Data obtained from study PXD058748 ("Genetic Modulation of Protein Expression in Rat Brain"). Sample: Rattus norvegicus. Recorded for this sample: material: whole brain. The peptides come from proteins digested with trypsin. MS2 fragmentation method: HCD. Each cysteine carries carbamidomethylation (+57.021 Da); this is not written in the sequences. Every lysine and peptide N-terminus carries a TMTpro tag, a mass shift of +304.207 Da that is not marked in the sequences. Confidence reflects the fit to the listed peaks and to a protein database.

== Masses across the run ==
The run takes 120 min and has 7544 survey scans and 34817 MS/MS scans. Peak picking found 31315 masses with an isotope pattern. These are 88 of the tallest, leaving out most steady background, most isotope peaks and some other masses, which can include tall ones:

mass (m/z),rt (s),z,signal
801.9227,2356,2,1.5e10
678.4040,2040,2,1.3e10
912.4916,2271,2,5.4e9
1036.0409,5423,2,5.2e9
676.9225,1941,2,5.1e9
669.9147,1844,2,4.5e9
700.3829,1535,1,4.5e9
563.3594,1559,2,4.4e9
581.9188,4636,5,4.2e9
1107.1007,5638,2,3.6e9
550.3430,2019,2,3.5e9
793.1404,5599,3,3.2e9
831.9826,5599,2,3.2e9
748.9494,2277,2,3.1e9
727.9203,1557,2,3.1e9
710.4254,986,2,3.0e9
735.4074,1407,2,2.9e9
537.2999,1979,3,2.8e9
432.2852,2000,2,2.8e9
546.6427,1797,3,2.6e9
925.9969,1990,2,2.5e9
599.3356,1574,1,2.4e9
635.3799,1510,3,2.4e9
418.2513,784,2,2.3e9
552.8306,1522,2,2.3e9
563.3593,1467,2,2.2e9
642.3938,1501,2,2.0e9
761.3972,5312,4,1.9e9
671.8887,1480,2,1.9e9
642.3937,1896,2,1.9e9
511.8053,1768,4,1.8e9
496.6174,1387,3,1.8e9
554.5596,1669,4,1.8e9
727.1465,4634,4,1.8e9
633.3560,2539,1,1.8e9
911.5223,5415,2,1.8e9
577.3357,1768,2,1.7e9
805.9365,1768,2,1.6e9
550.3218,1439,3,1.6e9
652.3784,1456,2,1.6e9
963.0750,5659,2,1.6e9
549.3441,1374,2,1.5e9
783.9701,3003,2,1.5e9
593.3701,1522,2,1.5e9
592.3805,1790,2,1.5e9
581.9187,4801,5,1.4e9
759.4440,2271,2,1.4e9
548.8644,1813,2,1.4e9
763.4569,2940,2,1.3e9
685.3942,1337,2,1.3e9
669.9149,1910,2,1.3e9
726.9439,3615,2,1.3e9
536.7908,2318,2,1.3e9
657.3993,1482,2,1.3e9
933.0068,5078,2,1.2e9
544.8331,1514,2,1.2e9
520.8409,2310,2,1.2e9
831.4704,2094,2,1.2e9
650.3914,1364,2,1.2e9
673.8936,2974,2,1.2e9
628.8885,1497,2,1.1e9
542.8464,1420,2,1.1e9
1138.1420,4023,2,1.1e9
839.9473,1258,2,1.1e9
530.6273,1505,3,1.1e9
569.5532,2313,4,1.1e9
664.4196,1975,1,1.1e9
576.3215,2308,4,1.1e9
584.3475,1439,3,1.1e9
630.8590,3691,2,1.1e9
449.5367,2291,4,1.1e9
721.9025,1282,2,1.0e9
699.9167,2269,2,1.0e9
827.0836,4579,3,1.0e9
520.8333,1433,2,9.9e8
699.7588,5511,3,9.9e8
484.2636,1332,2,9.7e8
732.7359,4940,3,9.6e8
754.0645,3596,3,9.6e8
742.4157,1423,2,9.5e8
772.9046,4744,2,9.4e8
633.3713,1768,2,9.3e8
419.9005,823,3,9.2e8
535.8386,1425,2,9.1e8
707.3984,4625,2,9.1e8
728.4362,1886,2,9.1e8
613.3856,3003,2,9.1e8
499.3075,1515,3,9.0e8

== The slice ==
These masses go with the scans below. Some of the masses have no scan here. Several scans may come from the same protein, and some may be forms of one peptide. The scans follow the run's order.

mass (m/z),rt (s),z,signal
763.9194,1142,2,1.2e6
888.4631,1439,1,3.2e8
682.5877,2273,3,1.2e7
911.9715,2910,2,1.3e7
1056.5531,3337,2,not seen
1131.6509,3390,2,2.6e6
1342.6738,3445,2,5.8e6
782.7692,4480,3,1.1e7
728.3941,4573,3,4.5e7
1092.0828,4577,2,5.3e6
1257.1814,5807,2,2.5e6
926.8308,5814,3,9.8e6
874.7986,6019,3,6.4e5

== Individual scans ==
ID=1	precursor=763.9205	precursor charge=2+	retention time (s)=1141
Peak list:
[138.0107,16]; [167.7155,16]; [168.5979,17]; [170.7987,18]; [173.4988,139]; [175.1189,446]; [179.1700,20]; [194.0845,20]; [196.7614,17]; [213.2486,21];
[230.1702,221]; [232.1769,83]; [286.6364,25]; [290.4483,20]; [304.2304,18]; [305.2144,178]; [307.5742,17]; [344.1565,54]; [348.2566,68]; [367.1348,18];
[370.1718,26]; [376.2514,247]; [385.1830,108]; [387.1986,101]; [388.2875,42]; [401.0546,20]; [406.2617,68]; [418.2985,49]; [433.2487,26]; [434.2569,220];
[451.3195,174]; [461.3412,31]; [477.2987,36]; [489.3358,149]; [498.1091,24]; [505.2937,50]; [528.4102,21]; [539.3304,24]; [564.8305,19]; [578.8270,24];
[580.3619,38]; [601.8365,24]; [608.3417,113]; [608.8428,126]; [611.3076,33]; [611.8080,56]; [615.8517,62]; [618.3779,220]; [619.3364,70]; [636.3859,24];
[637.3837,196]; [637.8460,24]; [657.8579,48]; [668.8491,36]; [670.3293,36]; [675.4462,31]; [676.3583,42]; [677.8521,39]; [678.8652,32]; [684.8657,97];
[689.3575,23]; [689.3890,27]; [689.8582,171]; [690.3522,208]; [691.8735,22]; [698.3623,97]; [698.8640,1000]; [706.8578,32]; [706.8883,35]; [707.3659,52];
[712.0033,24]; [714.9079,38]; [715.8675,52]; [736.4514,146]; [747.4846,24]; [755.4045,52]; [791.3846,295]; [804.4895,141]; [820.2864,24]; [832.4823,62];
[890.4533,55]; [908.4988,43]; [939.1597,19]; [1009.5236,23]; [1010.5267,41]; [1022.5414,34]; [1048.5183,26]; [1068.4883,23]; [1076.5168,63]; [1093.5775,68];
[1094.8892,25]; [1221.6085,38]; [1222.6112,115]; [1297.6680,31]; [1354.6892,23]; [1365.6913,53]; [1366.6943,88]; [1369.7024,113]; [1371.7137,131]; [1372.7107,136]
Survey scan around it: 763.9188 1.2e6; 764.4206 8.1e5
Identified fragments:
m/z 451.32: y1
m/z 580.36: y2
m/z 637.38: y3
m/z 736.45: y4
m/z 908.50: y6
m/z 1022.54: y7
m/z 1093.58: y8
m/z 434.26: b1
m/z 505.29: b2
m/z 619.34: b3
m/z 676.36: b4
m/z 791.38: b5
m/z 890.45: b6
m/z 1076.52: b8
m/z 406.26: a1
m/z 477.30: a2
m/z 1048.52: a8
m/z 755.40: parent-NH3(2+)
m/z 305.21: intact tag
Candidate: EANGDVGEK
Conf.: 99%
Source protein: Nucleolar RNA helicase 2 (Ddx21, Q3B8Q1)

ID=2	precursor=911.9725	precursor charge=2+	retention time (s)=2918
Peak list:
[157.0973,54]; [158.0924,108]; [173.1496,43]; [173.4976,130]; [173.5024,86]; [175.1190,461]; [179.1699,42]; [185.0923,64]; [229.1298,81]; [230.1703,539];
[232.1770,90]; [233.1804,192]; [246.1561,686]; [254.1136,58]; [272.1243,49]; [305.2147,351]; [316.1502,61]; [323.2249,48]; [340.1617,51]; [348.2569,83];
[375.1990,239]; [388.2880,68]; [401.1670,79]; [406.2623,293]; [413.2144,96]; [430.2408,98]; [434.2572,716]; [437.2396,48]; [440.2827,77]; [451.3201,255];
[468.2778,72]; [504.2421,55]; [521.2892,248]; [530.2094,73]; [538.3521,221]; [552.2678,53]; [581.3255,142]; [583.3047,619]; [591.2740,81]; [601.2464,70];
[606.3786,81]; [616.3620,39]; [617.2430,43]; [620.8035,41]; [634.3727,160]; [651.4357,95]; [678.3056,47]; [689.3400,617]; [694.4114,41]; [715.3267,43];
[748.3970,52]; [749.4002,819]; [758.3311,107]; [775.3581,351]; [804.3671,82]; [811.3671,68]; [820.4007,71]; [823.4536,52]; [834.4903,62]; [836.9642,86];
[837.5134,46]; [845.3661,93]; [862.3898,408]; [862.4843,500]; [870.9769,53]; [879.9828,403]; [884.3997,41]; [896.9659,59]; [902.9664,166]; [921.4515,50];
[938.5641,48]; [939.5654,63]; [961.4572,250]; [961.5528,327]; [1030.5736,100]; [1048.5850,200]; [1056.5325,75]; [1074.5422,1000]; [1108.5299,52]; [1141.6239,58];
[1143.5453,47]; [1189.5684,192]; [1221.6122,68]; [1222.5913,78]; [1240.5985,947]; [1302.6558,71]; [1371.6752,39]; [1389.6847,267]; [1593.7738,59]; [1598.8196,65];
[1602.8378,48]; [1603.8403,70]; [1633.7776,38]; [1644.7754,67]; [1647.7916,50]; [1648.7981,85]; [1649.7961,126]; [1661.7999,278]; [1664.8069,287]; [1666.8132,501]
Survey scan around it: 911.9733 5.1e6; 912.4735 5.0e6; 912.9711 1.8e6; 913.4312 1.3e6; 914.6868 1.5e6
Identified fragments:
m/z 175.12: y1
m/z 246.16: y2
m/z 375.20: y3
m/z 504.24: y4
m/z 591.27: y5
m/z 678.31: y6
m/z 775.36: y7
m/z 862.39: y8
m/z 961.46: y9
m/z 1074.54: y10
m/z 1189.57: y11
m/z 1302.66: y12
m/z 1389.68: y13
m/z 434.26: b1
m/z 521.29: b2
m/z 634.37: b3
m/z 749.40: b4
m/z 862.48: b5
m/z 961.55: b6
m/z 1048.59: b7
m/z 158.09: y1-NH3
m/z 229.13: y2-NH3
m/z 758.33: y7-NH3
m/z 845.37: y8-NH3
m/z 1056.53: y10-H2O
m/z 1371.68: y13-H2O
m/z 616.36: b3-H2O
m/z 1030.57: b7-H2O
m/z 406.26: a1
m/z 606.38: a3
m/z 834.49: a5
m/z 902.97: parent-H2O(2+)
m/z 157.10: int. SP-CO
m/z 185.09: int. SP
m/z 254.11: int. SPS-H2O
m/z 272.12: int. SPS
m/z 316.15: int. SLD
m/z 401.17: int. PSSE
m/z 530.21: int. PSSEE
m/z 601.25: int. PSSEEA
m/z 305.21: intact tag
Candidate: ESLDLVSPSSEEAR
Conf.: 99%
Source protein: Phosphoinositide phospholipase C (Plch2, A0A8I6GLE1)
Apparently also in the isolation window: YDPPLEDGAMPSAR (2+, m/z 911.95): y4 430.24, b2 583.30, y7 689.34, y8 804.37, y11 1143.55, y12 1240.60

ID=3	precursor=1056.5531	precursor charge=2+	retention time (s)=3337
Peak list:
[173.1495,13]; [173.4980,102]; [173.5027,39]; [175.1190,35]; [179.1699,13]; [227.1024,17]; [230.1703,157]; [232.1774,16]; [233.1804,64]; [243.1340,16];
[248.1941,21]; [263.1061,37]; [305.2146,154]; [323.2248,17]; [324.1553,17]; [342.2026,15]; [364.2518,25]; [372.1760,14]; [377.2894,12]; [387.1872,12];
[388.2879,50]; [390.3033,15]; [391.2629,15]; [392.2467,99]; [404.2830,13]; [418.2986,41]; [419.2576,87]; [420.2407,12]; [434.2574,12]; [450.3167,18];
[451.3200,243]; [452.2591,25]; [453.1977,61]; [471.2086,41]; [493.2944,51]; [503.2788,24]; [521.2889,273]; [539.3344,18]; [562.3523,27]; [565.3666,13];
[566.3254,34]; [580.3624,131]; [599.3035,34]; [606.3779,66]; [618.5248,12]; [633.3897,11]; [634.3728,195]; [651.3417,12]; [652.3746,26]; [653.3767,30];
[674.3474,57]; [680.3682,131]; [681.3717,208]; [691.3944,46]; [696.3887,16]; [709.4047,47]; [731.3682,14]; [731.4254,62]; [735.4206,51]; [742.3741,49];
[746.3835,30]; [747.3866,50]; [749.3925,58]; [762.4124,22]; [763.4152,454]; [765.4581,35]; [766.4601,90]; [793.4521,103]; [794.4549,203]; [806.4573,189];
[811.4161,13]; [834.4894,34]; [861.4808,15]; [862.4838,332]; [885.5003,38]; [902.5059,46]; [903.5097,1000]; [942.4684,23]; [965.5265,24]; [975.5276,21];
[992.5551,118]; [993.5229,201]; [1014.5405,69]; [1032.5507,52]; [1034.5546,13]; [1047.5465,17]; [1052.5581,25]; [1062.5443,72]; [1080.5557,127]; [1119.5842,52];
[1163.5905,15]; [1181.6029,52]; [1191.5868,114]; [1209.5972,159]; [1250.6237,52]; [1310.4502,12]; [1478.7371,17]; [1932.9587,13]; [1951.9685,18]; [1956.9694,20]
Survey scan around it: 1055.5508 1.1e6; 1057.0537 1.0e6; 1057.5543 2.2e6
Identified fragments:
m/z 451.32: y1
m/z 580.36: y2
m/z 709.40: y3
m/z 806.46: y4
m/z 903.51: y5
m/z 1032.55: y6
m/z 1119.58: y7
m/z 1250.62: y8
m/z 1478.74: y10
m/z 392.25: b1
m/z 521.29: b2
m/z 634.37: b3
m/z 763.42: b4
m/z 862.48: b5
m/z 993.52: b6
m/z 1080.56: b7
m/z 1209.60: b8
m/z 562.35: y2-H2O
m/z 691.39: y3-H2O
m/z 885.50: y5-H2O
m/z 1014.54: y6-H2O
m/z 503.28: b2-H2O
m/z 1062.54: b7-H2O
m/z 1191.59: b8-H2O
m/z 364.25: a1
m/z 493.29: a2
m/z 606.38: a3
m/z 735.42: a4
m/z 834.49: a5
m/z 965.53: a6
m/z 1052.56: a7
m/z 1181.60: a8
m/z 1047.55: parent-H2O(2+)
m/z 227.10: int. EP
m/z 243.13: int. EI
m/z 324.16: int. EPP
m/z 342.20: int. IEV
m/z 372.18: int. EIE
m/z 453.20: int. EPPE
m/z 305.21: intact tag
Candidate: SEIEVMSEPPEEK
Conf.: 99%
Source protein: SLIT-ROBO Rho GTPase-activating protein 2 (Srgap2, D4A208)

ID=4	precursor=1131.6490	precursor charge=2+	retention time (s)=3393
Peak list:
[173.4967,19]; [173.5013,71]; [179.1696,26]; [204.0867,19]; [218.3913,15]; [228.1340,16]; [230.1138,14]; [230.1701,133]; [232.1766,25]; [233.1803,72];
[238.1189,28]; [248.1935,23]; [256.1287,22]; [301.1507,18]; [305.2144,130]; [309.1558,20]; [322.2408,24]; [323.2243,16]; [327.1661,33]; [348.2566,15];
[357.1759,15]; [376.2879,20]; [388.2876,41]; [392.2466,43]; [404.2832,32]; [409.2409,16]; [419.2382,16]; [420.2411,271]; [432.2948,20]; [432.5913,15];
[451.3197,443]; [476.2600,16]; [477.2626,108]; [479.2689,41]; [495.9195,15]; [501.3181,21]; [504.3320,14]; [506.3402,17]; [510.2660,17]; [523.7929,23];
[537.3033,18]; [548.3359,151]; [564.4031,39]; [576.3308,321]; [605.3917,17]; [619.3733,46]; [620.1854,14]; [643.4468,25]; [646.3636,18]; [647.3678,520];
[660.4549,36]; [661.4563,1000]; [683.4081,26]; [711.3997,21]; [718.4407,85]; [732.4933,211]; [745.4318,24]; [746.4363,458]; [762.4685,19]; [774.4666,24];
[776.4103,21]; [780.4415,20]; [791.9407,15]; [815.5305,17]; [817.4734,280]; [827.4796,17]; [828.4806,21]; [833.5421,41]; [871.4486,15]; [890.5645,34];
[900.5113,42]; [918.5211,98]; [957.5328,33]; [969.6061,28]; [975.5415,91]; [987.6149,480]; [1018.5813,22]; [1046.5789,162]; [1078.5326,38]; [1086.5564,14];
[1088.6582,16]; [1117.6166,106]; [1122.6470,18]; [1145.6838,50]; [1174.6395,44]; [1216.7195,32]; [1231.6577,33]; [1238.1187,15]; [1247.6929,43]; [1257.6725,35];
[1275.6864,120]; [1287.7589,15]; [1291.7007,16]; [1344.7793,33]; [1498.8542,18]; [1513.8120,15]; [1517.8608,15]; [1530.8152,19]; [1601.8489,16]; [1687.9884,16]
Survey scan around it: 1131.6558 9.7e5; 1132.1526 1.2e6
Identified fragments:
m/z 451.32: y1
m/z 564.40: y2
m/z 661.46: y3
m/z 732.49: y4
m/z 833.54: y5
m/z 890.56: y6
m/z 987.61: y7
m/z 1088.66: y8
m/z 1145.68: y9
m/z 1216.72: y10
m/z 1287.76: y11
m/z 1344.78: y12
m/z 420.24: b1
m/z 477.26: b2
m/z 576.33: b3
m/z 647.37: b4
m/z 746.44: b5
m/z 817.47: b6
m/z 918.52: b7
m/z 975.54: b8
m/z 1046.58: b9
m/z 1117.62: b10
m/z 1174.64: b11
m/z 1275.69: b12
m/z 1530.82: b15
m/z 1601.85: b16
m/z 643.45: y3-H2O
m/z 815.53: y5-H2O
m/z 969.61: y7-H2O
m/z 1498.85: y14-H2O
m/z 900.51: b7-H2O
m/z 957.53: b8-H2O
m/z 1257.67: b12-H2O
m/z 392.25: a1
m/z 548.34: a3
m/z 619.37: a4
m/z 718.44: a5
m/z 1018.58: a9
m/z 1247.69: a12
m/z 1122.65: parent-H2O(2+)
m/z 228.13: int. GVA
m/z 230.11: int. ATG
m/z 238.12: int. GTP-H2O
m/z 256.13: int. GTP
m/z 301.15: int. ATGA
m/z 327.17: int. AGTP
m/z 357.18: int. TPGT
m/z 537.30: int. PGTAPL
m/z 305.21: intact tag
Candidate: DGVAVATGAAGTPGTAPLK
Conf.: 99%
Source protein: Nucleus accumbens-associated protein 2 (Nacc2, Q562B4)

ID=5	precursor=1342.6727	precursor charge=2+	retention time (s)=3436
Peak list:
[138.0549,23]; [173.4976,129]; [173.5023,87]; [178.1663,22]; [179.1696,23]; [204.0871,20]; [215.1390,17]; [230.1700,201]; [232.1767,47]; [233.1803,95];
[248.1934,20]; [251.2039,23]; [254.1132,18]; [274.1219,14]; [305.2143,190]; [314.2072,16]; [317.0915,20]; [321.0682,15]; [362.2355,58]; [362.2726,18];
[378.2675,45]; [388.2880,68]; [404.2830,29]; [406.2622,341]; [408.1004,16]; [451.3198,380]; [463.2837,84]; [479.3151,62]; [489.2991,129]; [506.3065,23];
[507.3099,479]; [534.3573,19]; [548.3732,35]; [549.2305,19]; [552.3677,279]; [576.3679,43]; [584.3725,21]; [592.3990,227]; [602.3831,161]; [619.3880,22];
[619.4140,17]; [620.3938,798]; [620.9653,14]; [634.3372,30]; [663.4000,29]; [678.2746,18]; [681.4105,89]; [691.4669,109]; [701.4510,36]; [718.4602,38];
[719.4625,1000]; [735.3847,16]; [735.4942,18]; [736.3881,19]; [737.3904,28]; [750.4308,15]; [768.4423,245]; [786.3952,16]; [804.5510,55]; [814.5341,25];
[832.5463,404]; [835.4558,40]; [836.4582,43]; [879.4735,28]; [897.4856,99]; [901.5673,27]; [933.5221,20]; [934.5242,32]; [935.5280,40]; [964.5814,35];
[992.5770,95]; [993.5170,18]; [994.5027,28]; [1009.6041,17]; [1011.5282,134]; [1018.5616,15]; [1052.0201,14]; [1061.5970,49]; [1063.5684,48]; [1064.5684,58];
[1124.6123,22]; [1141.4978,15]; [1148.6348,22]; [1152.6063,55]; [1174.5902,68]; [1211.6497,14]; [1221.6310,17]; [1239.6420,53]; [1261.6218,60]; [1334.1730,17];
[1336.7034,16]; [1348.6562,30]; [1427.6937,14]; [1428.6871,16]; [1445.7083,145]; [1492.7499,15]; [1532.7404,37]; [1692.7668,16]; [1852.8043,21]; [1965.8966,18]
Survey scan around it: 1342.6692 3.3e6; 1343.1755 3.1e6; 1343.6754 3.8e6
Identified fragments:
m/z 451.32: y1
m/z 552.37: y2
m/z 681.41: y3
m/z 768.44: y4
m/z 897.49: y5
m/z 1011.53: y6
m/z 1174.59: y7
m/z 1261.62: y8
m/z 1348.66: y9
m/z 1445.71: y10
m/z 1532.74: y11
m/z 1692.77: y12
m/z 1852.80: y13
m/z 1965.90: y14
m/z 406.26: b1
m/z 507.31: b2
m/z 620.39: b3
m/z 719.46: b4
m/z 832.55: b5
m/z 992.58: b6
m/z 1152.61: b7
m/z 1239.64: b8
m/z 1336.70: b9
m/z 534.36: y2-H2O
m/z 663.40: y3-H2O
m/z 750.43: y4-H2O
m/z 879.47: y5-H2O
m/z 993.52: y6-H2O
m/z 994.50: y6-NH3
m/z 1427.69: y10-H2O
m/z 1428.69: y10-NH3
m/z 489.30: b2-H2O
m/z 602.38: b3-H2O
m/z 701.45: b4-H2O
m/z 814.53: b5-H2O
m/z 1221.63: b8-H2O
m/z 1492.75: b11-H2O
m/z 378.27: a1
m/z 479.32: a2
m/z 592.40: a3
m/z 691.47: a4
m/z 804.55: a5
m/z 964.58: a6
m/z 1124.61: a7
m/z 1211.65: a8
m/z 1334.17: parent-NH3(2+)
m/z 215.14: int. TI
m/z 274.12: int. IC
m/z 314.21: int. TIV
m/z 321.07: int. CC
m/z 408.10: int. CCS
m/z 549.23: int. PSSYN
m/z 678.27: int. PSSYNE
m/z 305.21: intact tag
Candidate: TTIVICCSPSSYNESETK
Conf.: 99%
Source protein: Kinesin-1 heavy chain (Kif5b, Q2PQA9)

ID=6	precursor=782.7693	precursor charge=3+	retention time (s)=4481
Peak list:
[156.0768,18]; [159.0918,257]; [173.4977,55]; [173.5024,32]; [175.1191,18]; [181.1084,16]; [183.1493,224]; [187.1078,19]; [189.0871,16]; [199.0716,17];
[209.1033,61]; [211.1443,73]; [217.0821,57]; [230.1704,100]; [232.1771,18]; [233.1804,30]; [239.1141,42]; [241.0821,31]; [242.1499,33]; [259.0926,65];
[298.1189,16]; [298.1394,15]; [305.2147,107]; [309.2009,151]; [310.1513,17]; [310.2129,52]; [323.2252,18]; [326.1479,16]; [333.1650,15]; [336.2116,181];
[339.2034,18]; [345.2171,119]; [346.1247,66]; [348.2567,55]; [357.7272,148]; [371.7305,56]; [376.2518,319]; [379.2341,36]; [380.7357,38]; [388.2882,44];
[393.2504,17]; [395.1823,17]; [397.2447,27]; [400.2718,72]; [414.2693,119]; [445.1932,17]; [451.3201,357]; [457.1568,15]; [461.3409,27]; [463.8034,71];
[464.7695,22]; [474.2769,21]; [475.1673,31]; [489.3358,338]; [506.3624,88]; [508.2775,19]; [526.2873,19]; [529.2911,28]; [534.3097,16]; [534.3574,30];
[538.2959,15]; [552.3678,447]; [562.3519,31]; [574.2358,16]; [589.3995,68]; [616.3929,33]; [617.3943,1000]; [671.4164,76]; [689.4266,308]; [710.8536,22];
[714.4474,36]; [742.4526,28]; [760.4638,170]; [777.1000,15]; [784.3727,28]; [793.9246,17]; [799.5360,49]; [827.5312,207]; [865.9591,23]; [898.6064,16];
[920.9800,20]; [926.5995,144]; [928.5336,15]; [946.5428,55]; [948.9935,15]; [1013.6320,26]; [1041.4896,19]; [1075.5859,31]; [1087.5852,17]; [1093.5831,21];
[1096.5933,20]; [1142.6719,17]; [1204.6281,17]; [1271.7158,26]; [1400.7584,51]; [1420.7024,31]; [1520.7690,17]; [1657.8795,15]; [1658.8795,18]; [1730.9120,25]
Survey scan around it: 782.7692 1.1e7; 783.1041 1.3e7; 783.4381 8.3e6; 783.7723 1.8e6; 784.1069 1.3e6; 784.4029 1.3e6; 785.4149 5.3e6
Identified fragments:
m/z 451.32: y1
m/z 552.37: y2
m/z 689.43: y3
m/z 345.22: y3(2+)
m/z 760.46: y4
m/z 380.74: y4(2+)
m/z 946.54: y5
m/z 1075.59: y6
m/z 538.30: y6(2+)
m/z 1204.63: y7
m/z 1420.70: y9
m/z 710.85: y9(2+)
m/z 376.25: b1
m/z 489.34: b2
m/z 617.39: b3
m/z 714.45: b4
m/z 827.53: b5
m/z 926.60: b6
m/z 1013.63: b7
m/z 1142.67: b8
m/z 1271.72: b9
m/z 1400.76: b10
m/z 1657.88: b12
m/z 534.36: y2-H2O
m/z 671.42: y3-H2O
m/z 336.21: y3-H2O(2+)
m/z 742.45: y4-H2O
m/z 371.73: y4-H2O(2+)
m/z 928.53: y5-H2O
m/z 464.77: y5-H2O(2+)
m/z 529.29: y6-H2O(2+)
m/z 920.98: y13-NH3(2+)
m/z 348.26: a1
m/z 461.34: a2
m/z 589.40: a3
m/z 799.54: a5
m/z 898.61: a6
m/z 777.10: parent-NH3(3+)
m/z 181.11: int. AH-CO
m/z 183.15: int. PI-CO
m/z 187.11: int. VS
m/z 189.09: int. SE-CO
m/z 199.07: int. SE-H2O
m/z 209.10: int. AH
m/z 211.14: int. PI
m/z 217.08: int. SE
m/z 239.11: int. HT
m/z 241.08: int. EE-H2O
m/z 242.15: int. LQ
m/z 259.09: int. EE
m/z 310.15: int. AHT
m/z 310.21: int. PIV
m/z 339.20: int. LQP
m/z 346.12: int. SEE
m/z 395.18: int. WAH
m/z 397.24: int. PIVS
m/z 445.19: int. VSEE
m/z 475.17: int. SEEE
m/z 526.29: int. PIVSE
m/z 159.09: imm W
m/z 305.21: intact tag
m/z 1658.88: b12 13C
Candidate: ALQPIVSEEEWAHTK
Conf.: 99%
Source protein: Carnitine O-acetyltransferase (Crat, Q704S8)

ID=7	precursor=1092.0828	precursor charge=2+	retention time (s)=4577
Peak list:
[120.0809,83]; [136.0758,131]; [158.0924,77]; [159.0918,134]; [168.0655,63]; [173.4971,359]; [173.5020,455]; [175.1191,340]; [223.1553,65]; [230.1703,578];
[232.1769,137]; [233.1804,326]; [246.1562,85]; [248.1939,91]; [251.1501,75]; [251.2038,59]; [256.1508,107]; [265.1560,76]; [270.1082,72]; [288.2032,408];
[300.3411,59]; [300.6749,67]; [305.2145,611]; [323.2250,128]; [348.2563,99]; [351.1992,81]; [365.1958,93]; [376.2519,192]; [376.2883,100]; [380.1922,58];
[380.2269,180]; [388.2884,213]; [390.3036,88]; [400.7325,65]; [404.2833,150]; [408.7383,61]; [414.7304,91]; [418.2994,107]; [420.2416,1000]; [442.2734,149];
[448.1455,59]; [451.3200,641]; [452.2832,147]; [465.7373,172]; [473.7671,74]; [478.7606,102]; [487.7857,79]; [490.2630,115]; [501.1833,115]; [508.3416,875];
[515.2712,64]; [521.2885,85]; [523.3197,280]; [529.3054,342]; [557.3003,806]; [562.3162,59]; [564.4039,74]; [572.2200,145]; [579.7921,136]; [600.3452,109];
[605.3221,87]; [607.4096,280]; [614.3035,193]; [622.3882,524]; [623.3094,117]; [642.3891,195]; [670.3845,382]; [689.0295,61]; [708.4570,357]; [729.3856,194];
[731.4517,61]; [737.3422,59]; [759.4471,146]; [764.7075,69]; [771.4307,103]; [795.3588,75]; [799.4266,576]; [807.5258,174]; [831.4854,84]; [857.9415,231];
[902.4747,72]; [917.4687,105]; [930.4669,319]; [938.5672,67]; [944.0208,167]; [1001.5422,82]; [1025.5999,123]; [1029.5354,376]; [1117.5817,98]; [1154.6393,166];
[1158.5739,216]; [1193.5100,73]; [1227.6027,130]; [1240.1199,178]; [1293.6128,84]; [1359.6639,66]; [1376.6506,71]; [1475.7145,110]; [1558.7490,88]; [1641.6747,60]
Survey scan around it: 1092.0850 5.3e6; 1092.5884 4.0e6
Identified fragments:
m/z 451.32: y1
m/z 508.34: y2
m/z 607.41: y3
m/z 708.46: y4
m/z 807.53: y5
m/z 938.57: y6
m/z 1025.60: y7
m/z 1154.64: y8
m/z 420.24: b1
m/z 557.30: b2
m/z 670.38: b3
m/z 799.43: b4
m/z 930.47: b5
m/z 1029.54: b6
m/z 1158.57: b7
m/z 579.79: b7(2+)
m/z 623.31: b8(2+)
m/z 1376.65: b9
m/z 1475.71: b10
m/z 1227.60: b8-H2O
m/z 614.30: b8-H2O(2+)
m/z 1558.75: b11-H2O
m/z 529.31: a2
m/z 642.39: a3
m/z 771.43: a4
m/z 902.47: a5
m/z 1001.54: a6
m/z 223.16: int. HI-CO
m/z 251.15: int. HI
m/z 380.19: int. HIE
m/z 305.21: intact tag
Candidate: DHIEMVESMVTVGK
Conf.: 99%
Source protein: Adenosine 5'-monophosphoramidase HINT3 (Hint3, Q8K3P7)

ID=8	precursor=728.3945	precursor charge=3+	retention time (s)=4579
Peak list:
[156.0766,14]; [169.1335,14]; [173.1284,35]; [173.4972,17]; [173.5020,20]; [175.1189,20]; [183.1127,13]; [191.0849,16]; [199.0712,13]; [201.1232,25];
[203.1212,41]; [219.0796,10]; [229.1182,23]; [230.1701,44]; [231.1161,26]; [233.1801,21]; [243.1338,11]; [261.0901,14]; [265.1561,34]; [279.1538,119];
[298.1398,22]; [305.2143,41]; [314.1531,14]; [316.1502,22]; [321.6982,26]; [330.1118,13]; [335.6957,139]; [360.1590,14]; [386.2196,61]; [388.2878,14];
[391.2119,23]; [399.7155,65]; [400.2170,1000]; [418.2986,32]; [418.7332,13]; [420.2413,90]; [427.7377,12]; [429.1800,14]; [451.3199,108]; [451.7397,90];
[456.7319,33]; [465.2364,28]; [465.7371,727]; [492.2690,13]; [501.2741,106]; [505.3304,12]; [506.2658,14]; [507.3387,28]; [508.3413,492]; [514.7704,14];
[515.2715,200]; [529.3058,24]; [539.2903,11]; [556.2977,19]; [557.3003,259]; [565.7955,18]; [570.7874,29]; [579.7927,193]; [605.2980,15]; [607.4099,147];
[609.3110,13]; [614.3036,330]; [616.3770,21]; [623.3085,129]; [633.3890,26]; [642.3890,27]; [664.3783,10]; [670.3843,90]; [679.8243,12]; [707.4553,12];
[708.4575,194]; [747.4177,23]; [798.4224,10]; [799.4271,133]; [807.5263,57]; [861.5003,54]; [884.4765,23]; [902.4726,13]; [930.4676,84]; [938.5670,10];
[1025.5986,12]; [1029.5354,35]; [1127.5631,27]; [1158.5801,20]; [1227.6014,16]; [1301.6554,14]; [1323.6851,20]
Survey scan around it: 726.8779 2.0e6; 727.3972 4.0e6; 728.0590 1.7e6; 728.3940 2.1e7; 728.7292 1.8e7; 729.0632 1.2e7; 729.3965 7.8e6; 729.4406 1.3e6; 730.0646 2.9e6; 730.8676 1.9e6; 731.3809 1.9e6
Same neutral mass as scan 7, at another charge and at about the same time. The peaks in common include scan 7's b8(2+), y1, y2, y3, y4, y5, y6 and y7.
Identified fragments:
m/z 451.32: y1
m/z 508.34: y2
m/z 607.41: y3
m/z 708.46: y4
m/z 807.53: y5
m/z 938.57: y6
m/z 1025.60: y7
m/z 420.24: b1
m/z 557.30: b2
m/z 279.15: b2(2+)
m/z 670.38: b3
m/z 335.70: b3(2+)
m/z 799.43: b4
m/z 400.22: b4(2+)
m/z 930.47: b5
m/z 465.74: b5(2+)
m/z 1029.54: b6
m/z 515.27: b6(2+)
m/z 1158.58: b7
m/z 579.79: b7(2+)
m/z 623.31: b8(2+)
m/z 539.29: b2-H2O
m/z 391.21: b4-H2O(2+)
m/z 456.73: b5-H2O(2+)
m/z 506.27: b6-H2O(2+)
m/z 570.79: b7-H2O(2+)
m/z 1227.60: b8-H2O
m/z 614.30: b8-H2O(2+)
m/z 679.82: b9-H2O(2+)
m/z 529.31: a2
m/z 642.39: a3
m/z 902.47: a5
m/z 173.13: int. VT-CO
m/z 183.11: int. VT-H2O
m/z 191.08: int. SM-CO
m/z 201.12: int. VT
m/z 203.12: int. MV-CO
m/z 219.08: int. SM
m/z 229.12: int. VE
m/z 231.12: int. MV
m/z 243.13: int. IE
m/z 261.09: int. EM
m/z 298.14: int. VES-H2O
m/z 316.15: int. VES
m/z 360.16: int. EMV
m/z 305.21: intact tag
Candidate: DHIEMVESMVTVGK
Conf.: 99%
Source protein: Adenosine 5'-monophosphoramidase HINT3 (Hint3, Q8K3P7)

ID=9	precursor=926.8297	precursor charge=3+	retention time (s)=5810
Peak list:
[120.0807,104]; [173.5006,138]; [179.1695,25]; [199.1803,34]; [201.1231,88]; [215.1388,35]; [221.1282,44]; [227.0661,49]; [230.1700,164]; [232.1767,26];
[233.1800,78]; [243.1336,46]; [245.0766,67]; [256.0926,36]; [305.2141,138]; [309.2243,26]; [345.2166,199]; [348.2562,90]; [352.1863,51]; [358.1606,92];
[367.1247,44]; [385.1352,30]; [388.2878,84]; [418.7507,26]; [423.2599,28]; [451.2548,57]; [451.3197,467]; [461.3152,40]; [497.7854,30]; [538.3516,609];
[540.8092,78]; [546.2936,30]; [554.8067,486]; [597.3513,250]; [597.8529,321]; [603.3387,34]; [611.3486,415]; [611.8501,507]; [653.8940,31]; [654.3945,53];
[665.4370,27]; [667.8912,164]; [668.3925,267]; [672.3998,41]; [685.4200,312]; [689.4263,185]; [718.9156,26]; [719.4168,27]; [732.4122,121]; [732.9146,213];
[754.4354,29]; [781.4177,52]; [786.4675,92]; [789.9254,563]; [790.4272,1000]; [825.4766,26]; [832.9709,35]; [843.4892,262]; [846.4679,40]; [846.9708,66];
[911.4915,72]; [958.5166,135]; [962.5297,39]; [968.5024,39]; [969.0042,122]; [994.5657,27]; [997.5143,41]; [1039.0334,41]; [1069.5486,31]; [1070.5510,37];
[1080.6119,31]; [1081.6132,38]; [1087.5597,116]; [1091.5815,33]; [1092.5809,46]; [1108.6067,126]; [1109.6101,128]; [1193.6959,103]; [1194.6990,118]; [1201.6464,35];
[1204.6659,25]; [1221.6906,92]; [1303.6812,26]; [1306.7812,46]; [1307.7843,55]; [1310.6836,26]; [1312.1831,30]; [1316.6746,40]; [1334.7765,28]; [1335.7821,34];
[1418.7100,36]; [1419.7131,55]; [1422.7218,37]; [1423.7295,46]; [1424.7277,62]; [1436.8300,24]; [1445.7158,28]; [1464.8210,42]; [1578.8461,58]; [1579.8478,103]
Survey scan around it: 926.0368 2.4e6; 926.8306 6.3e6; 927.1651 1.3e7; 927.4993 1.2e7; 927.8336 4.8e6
Identified fragments:
m/z 451.32: y1
m/z 538.35: y2
m/z 685.42: y3
m/z 786.47: y4
m/z 843.49: y5
m/z 958.52: y6
m/z 1087.56: y7
m/z 461.32: b1
m/z 689.43: b3
m/z 345.22: b3(2+)
m/z 418.75: b4(2+)
m/z 994.57: b6
m/z 497.79: b6(2+)
m/z 1108.61: b7
m/z 554.81: b7(2+)
m/z 1221.69: b8
m/z 611.35: b8(2+)
m/z 1334.78: b9
m/z 667.89: b9(2+)
m/z 732.41: b10(2+)
m/z 1578.85: b11
m/z 789.93: b11(2+)
m/z 846.47: b12(2+)
m/z 968.50: b14(2+)
m/z 668.39: y3-NH3
m/z 825.48: y5-H2O
m/z 1069.55: y7-H2O
m/z 672.40: b3-NH3
m/z 1091.58: b7-NH3
m/z 546.29: b7-NH3(2+)
m/z 1204.67: b8-NH3
m/z 781.42: b11-NH3(2+)
m/z 1039.03: b16-NH3(2+)
m/z 1080.61: a7
m/z 1193.70: a8
m/z 1306.78: a9
m/z 215.14: int. IE-CO
m/z 227.07: int. ED-H2O
m/z 243.13: int. IE
m/z 245.08: int. ED
m/z 358.16: int. IED
m/z 120.08: imm F
m/z 305.21: intact tag
m/z 611.85: b8(2+) 13C
m/z 732.91: b10(2+) 13C
m/z 790.43: b11(2+) 13C
m/z 846.97: b12(2+) 13C
m/z 1070.55: y7-H2O 13C
m/z 1081.61: a7 13C
m/z 1109.61: b7 13C
m/z 1194.70: a8 13C
m/z 1307.78: a9 13C
m/z 1335.78: b9 13C
m/z 1579.85: b11 13C
Candidate: RLDFTGNLIEDIEDGTFSK
Conf.: 99%
Source protein: Mimecan (Ogn, A0ABK0M5J2)

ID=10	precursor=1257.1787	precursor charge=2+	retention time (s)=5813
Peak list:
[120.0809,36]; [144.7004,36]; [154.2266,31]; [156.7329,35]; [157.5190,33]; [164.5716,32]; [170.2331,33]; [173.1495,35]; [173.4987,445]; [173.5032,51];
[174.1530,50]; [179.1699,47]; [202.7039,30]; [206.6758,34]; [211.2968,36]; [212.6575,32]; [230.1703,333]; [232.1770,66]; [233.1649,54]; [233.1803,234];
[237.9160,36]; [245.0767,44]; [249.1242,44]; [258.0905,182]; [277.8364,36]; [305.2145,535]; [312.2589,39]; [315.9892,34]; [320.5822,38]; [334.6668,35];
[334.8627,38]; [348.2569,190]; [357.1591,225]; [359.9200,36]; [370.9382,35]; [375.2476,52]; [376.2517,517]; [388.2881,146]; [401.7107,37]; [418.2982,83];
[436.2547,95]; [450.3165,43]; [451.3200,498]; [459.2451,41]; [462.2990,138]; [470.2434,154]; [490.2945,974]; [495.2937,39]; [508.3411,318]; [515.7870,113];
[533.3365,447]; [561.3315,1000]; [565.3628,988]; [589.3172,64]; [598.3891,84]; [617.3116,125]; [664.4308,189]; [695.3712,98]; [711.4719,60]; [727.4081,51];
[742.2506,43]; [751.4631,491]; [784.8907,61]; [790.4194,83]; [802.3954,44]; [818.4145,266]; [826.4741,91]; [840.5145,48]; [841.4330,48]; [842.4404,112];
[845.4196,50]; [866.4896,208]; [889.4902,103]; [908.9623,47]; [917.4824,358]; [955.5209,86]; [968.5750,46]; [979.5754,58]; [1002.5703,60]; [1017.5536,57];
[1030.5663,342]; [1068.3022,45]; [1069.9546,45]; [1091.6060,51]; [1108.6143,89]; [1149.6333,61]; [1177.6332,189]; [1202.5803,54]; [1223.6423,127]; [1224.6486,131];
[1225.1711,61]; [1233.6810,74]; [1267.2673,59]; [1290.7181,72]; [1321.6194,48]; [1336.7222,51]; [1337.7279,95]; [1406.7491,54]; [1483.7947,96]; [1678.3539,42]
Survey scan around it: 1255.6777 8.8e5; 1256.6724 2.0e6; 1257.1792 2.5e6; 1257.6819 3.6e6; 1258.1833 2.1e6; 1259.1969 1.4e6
Identified fragments:
m/z 451.32: y1
m/z 508.34: y2
m/z 565.36: y3
m/z 664.43: y4
m/z 751.46: y5
m/z 866.49: y6
m/z 979.58: y7
m/z 1108.61: y8
m/z 1223.64: y9
m/z 1336.72: y10
m/z 1483.79: y11
m/z 376.25: b1
m/z 490.29: b2
m/z 561.33: b3
m/z 818.41: b5
m/z 917.48: b6
m/z 1030.57: b7
m/z 1177.63: b8
m/z 1290.72: b9
m/z 348.26: a1
m/z 462.30: a2
m/z 533.34: a3
m/z 790.42: a5
m/z 889.49: a6
m/z 1002.57: a7
m/z 1149.63: a8
m/z 245.08: int. DE
m/z 258.09: int. PC
m/z 357.16: int. PCV
m/z 470.24: int. PCVI
m/z 617.31: int. PCVIF
m/z 120.08: imm F
m/z 305.21: intact tag
m/z 1224.65: y9 13C
Candidate: ANAPCVIFIDELDSVGGK
Conf.: 99%
Source protein: ATP-dependent zinc metalloprotease YME1L1 (Yme1l1, Q925S8)

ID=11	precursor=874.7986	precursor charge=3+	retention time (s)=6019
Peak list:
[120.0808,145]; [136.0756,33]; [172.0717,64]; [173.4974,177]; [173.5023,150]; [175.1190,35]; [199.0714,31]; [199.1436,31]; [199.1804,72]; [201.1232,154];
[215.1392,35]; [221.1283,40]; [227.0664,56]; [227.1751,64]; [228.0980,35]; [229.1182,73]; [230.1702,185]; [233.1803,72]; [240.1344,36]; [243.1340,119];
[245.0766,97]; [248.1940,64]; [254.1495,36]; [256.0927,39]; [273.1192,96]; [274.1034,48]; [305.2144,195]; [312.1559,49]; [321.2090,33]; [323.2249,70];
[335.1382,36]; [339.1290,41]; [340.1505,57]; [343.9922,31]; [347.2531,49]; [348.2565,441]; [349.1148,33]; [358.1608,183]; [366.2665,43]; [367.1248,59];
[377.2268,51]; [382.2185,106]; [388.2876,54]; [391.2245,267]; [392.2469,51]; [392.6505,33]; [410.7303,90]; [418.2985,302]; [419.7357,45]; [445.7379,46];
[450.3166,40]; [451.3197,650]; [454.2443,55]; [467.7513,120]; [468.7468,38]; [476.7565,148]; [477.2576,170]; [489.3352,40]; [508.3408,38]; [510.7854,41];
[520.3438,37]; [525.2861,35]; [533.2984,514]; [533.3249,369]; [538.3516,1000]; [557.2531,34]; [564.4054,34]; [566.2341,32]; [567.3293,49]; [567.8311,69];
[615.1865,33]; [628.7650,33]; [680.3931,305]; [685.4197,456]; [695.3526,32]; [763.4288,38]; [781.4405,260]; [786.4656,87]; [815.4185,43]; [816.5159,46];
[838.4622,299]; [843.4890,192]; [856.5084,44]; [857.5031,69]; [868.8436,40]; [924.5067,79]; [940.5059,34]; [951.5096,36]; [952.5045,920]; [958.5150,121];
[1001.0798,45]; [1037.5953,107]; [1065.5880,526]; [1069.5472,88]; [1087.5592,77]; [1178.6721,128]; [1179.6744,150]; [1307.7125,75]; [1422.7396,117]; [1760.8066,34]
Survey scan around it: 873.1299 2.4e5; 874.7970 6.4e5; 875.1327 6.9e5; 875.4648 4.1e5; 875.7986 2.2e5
Relative to scan 9, the neutral mass is about 156.09 Da lighter. Shared peaks include that scan's y1, y2, y3, y4, y5, y6 and y7. Moved by the same mass: scan 9's b3 to 533.32 (b2 here), b6 to 838.46 (b5 here), b7 to 952.50 (b6 here), b8 to 1065.59 (b7 here), b9 to 1178.67 (b8 here).
Identified fragments:
m/z 451.32: y1
m/z 538.35: y2
m/z 685.42: y3
m/z 786.47: y4
m/z 843.49: y5
m/z 958.52: y6
m/z 1087.56: y7
m/z 418.30: b1
m/z 533.32: b2
m/z 680.39: b3
m/z 781.44: b4
m/z 838.46: b5
m/z 952.50: b6
m/z 1065.59: b7
m/z 1178.67: b8
m/z 1307.71: b9
m/z 1422.74: b10
m/z 520.34: y2-H2O
m/z 940.51: y6-H2O
m/z 1069.55: y7-H2O
m/z 763.43: b4-H2O
m/z 924.51: a6
m/z 1037.60: a7
m/z 172.07: int. GN
m/z 199.18: int. LI-CO
m/z 201.12: int. DI-CO
m/z 215.14: int. IE-CO
m/z 227.07: int. ED-H2O
m/z 227.18: int. LI
m/z 229.12: int. DI
m/z 243.13: int. IE
m/z 245.08: int. ED
m/z 256.09: int. DGT-H2O
m/z 273.12: int. TGN
m/z 274.10: int. DGT
m/z 340.15: int. IED-H2O
m/z 358.16: int. IED
m/z 120.08: imm F
m/z 305.21: intact tag
m/z 1179.67: b8 13C
Candidate: LDFTGNLIEDIEDGTFSK
Conf.: 99%
Source protein: Mimecan (Ogn, A0ABK0M5J2)

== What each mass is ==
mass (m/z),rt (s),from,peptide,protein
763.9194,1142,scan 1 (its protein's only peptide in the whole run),EANGDVGEK,Ddx21 (rests on one peptide)
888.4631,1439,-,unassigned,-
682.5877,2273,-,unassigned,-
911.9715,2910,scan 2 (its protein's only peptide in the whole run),ESLDLVSPSSEEAR,Plch2 (rests on one peptide)
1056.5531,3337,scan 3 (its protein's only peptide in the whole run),SEIEVMSEPPEEK,Srgap2 (rests on one peptide)
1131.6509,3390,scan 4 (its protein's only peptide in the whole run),DGVAVATGAAGTPGTAPLK,Nacc2 (rests on one peptide)
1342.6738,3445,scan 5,TTIVICCSPSSYNESETK,Kif5b
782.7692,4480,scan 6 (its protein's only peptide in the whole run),ALQPIVSEEEWAHTK,Crat (rests on one peptide)
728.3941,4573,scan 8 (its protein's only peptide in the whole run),DHIEMVESMVTVGK,Hint3 (rests on one peptide)
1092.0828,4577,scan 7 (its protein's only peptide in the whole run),DHIEMVESMVTVGK,Hint3 (rests on one peptide)
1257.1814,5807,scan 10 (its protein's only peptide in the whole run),ANAPCVIFIDELDSVGGK,Yme1l1 (rests on one peptide)
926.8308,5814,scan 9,RLDFTGNLIEDIEDGTFSK,Ogn
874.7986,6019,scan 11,LDFTGNLIEDIEDGTFSK,Ogn

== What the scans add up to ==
- Scans 9 and 11: 2 peptides of Mimecan (Ogn, A0ABK0M5J2). These scans cover residues 253-271 of its 403 residues.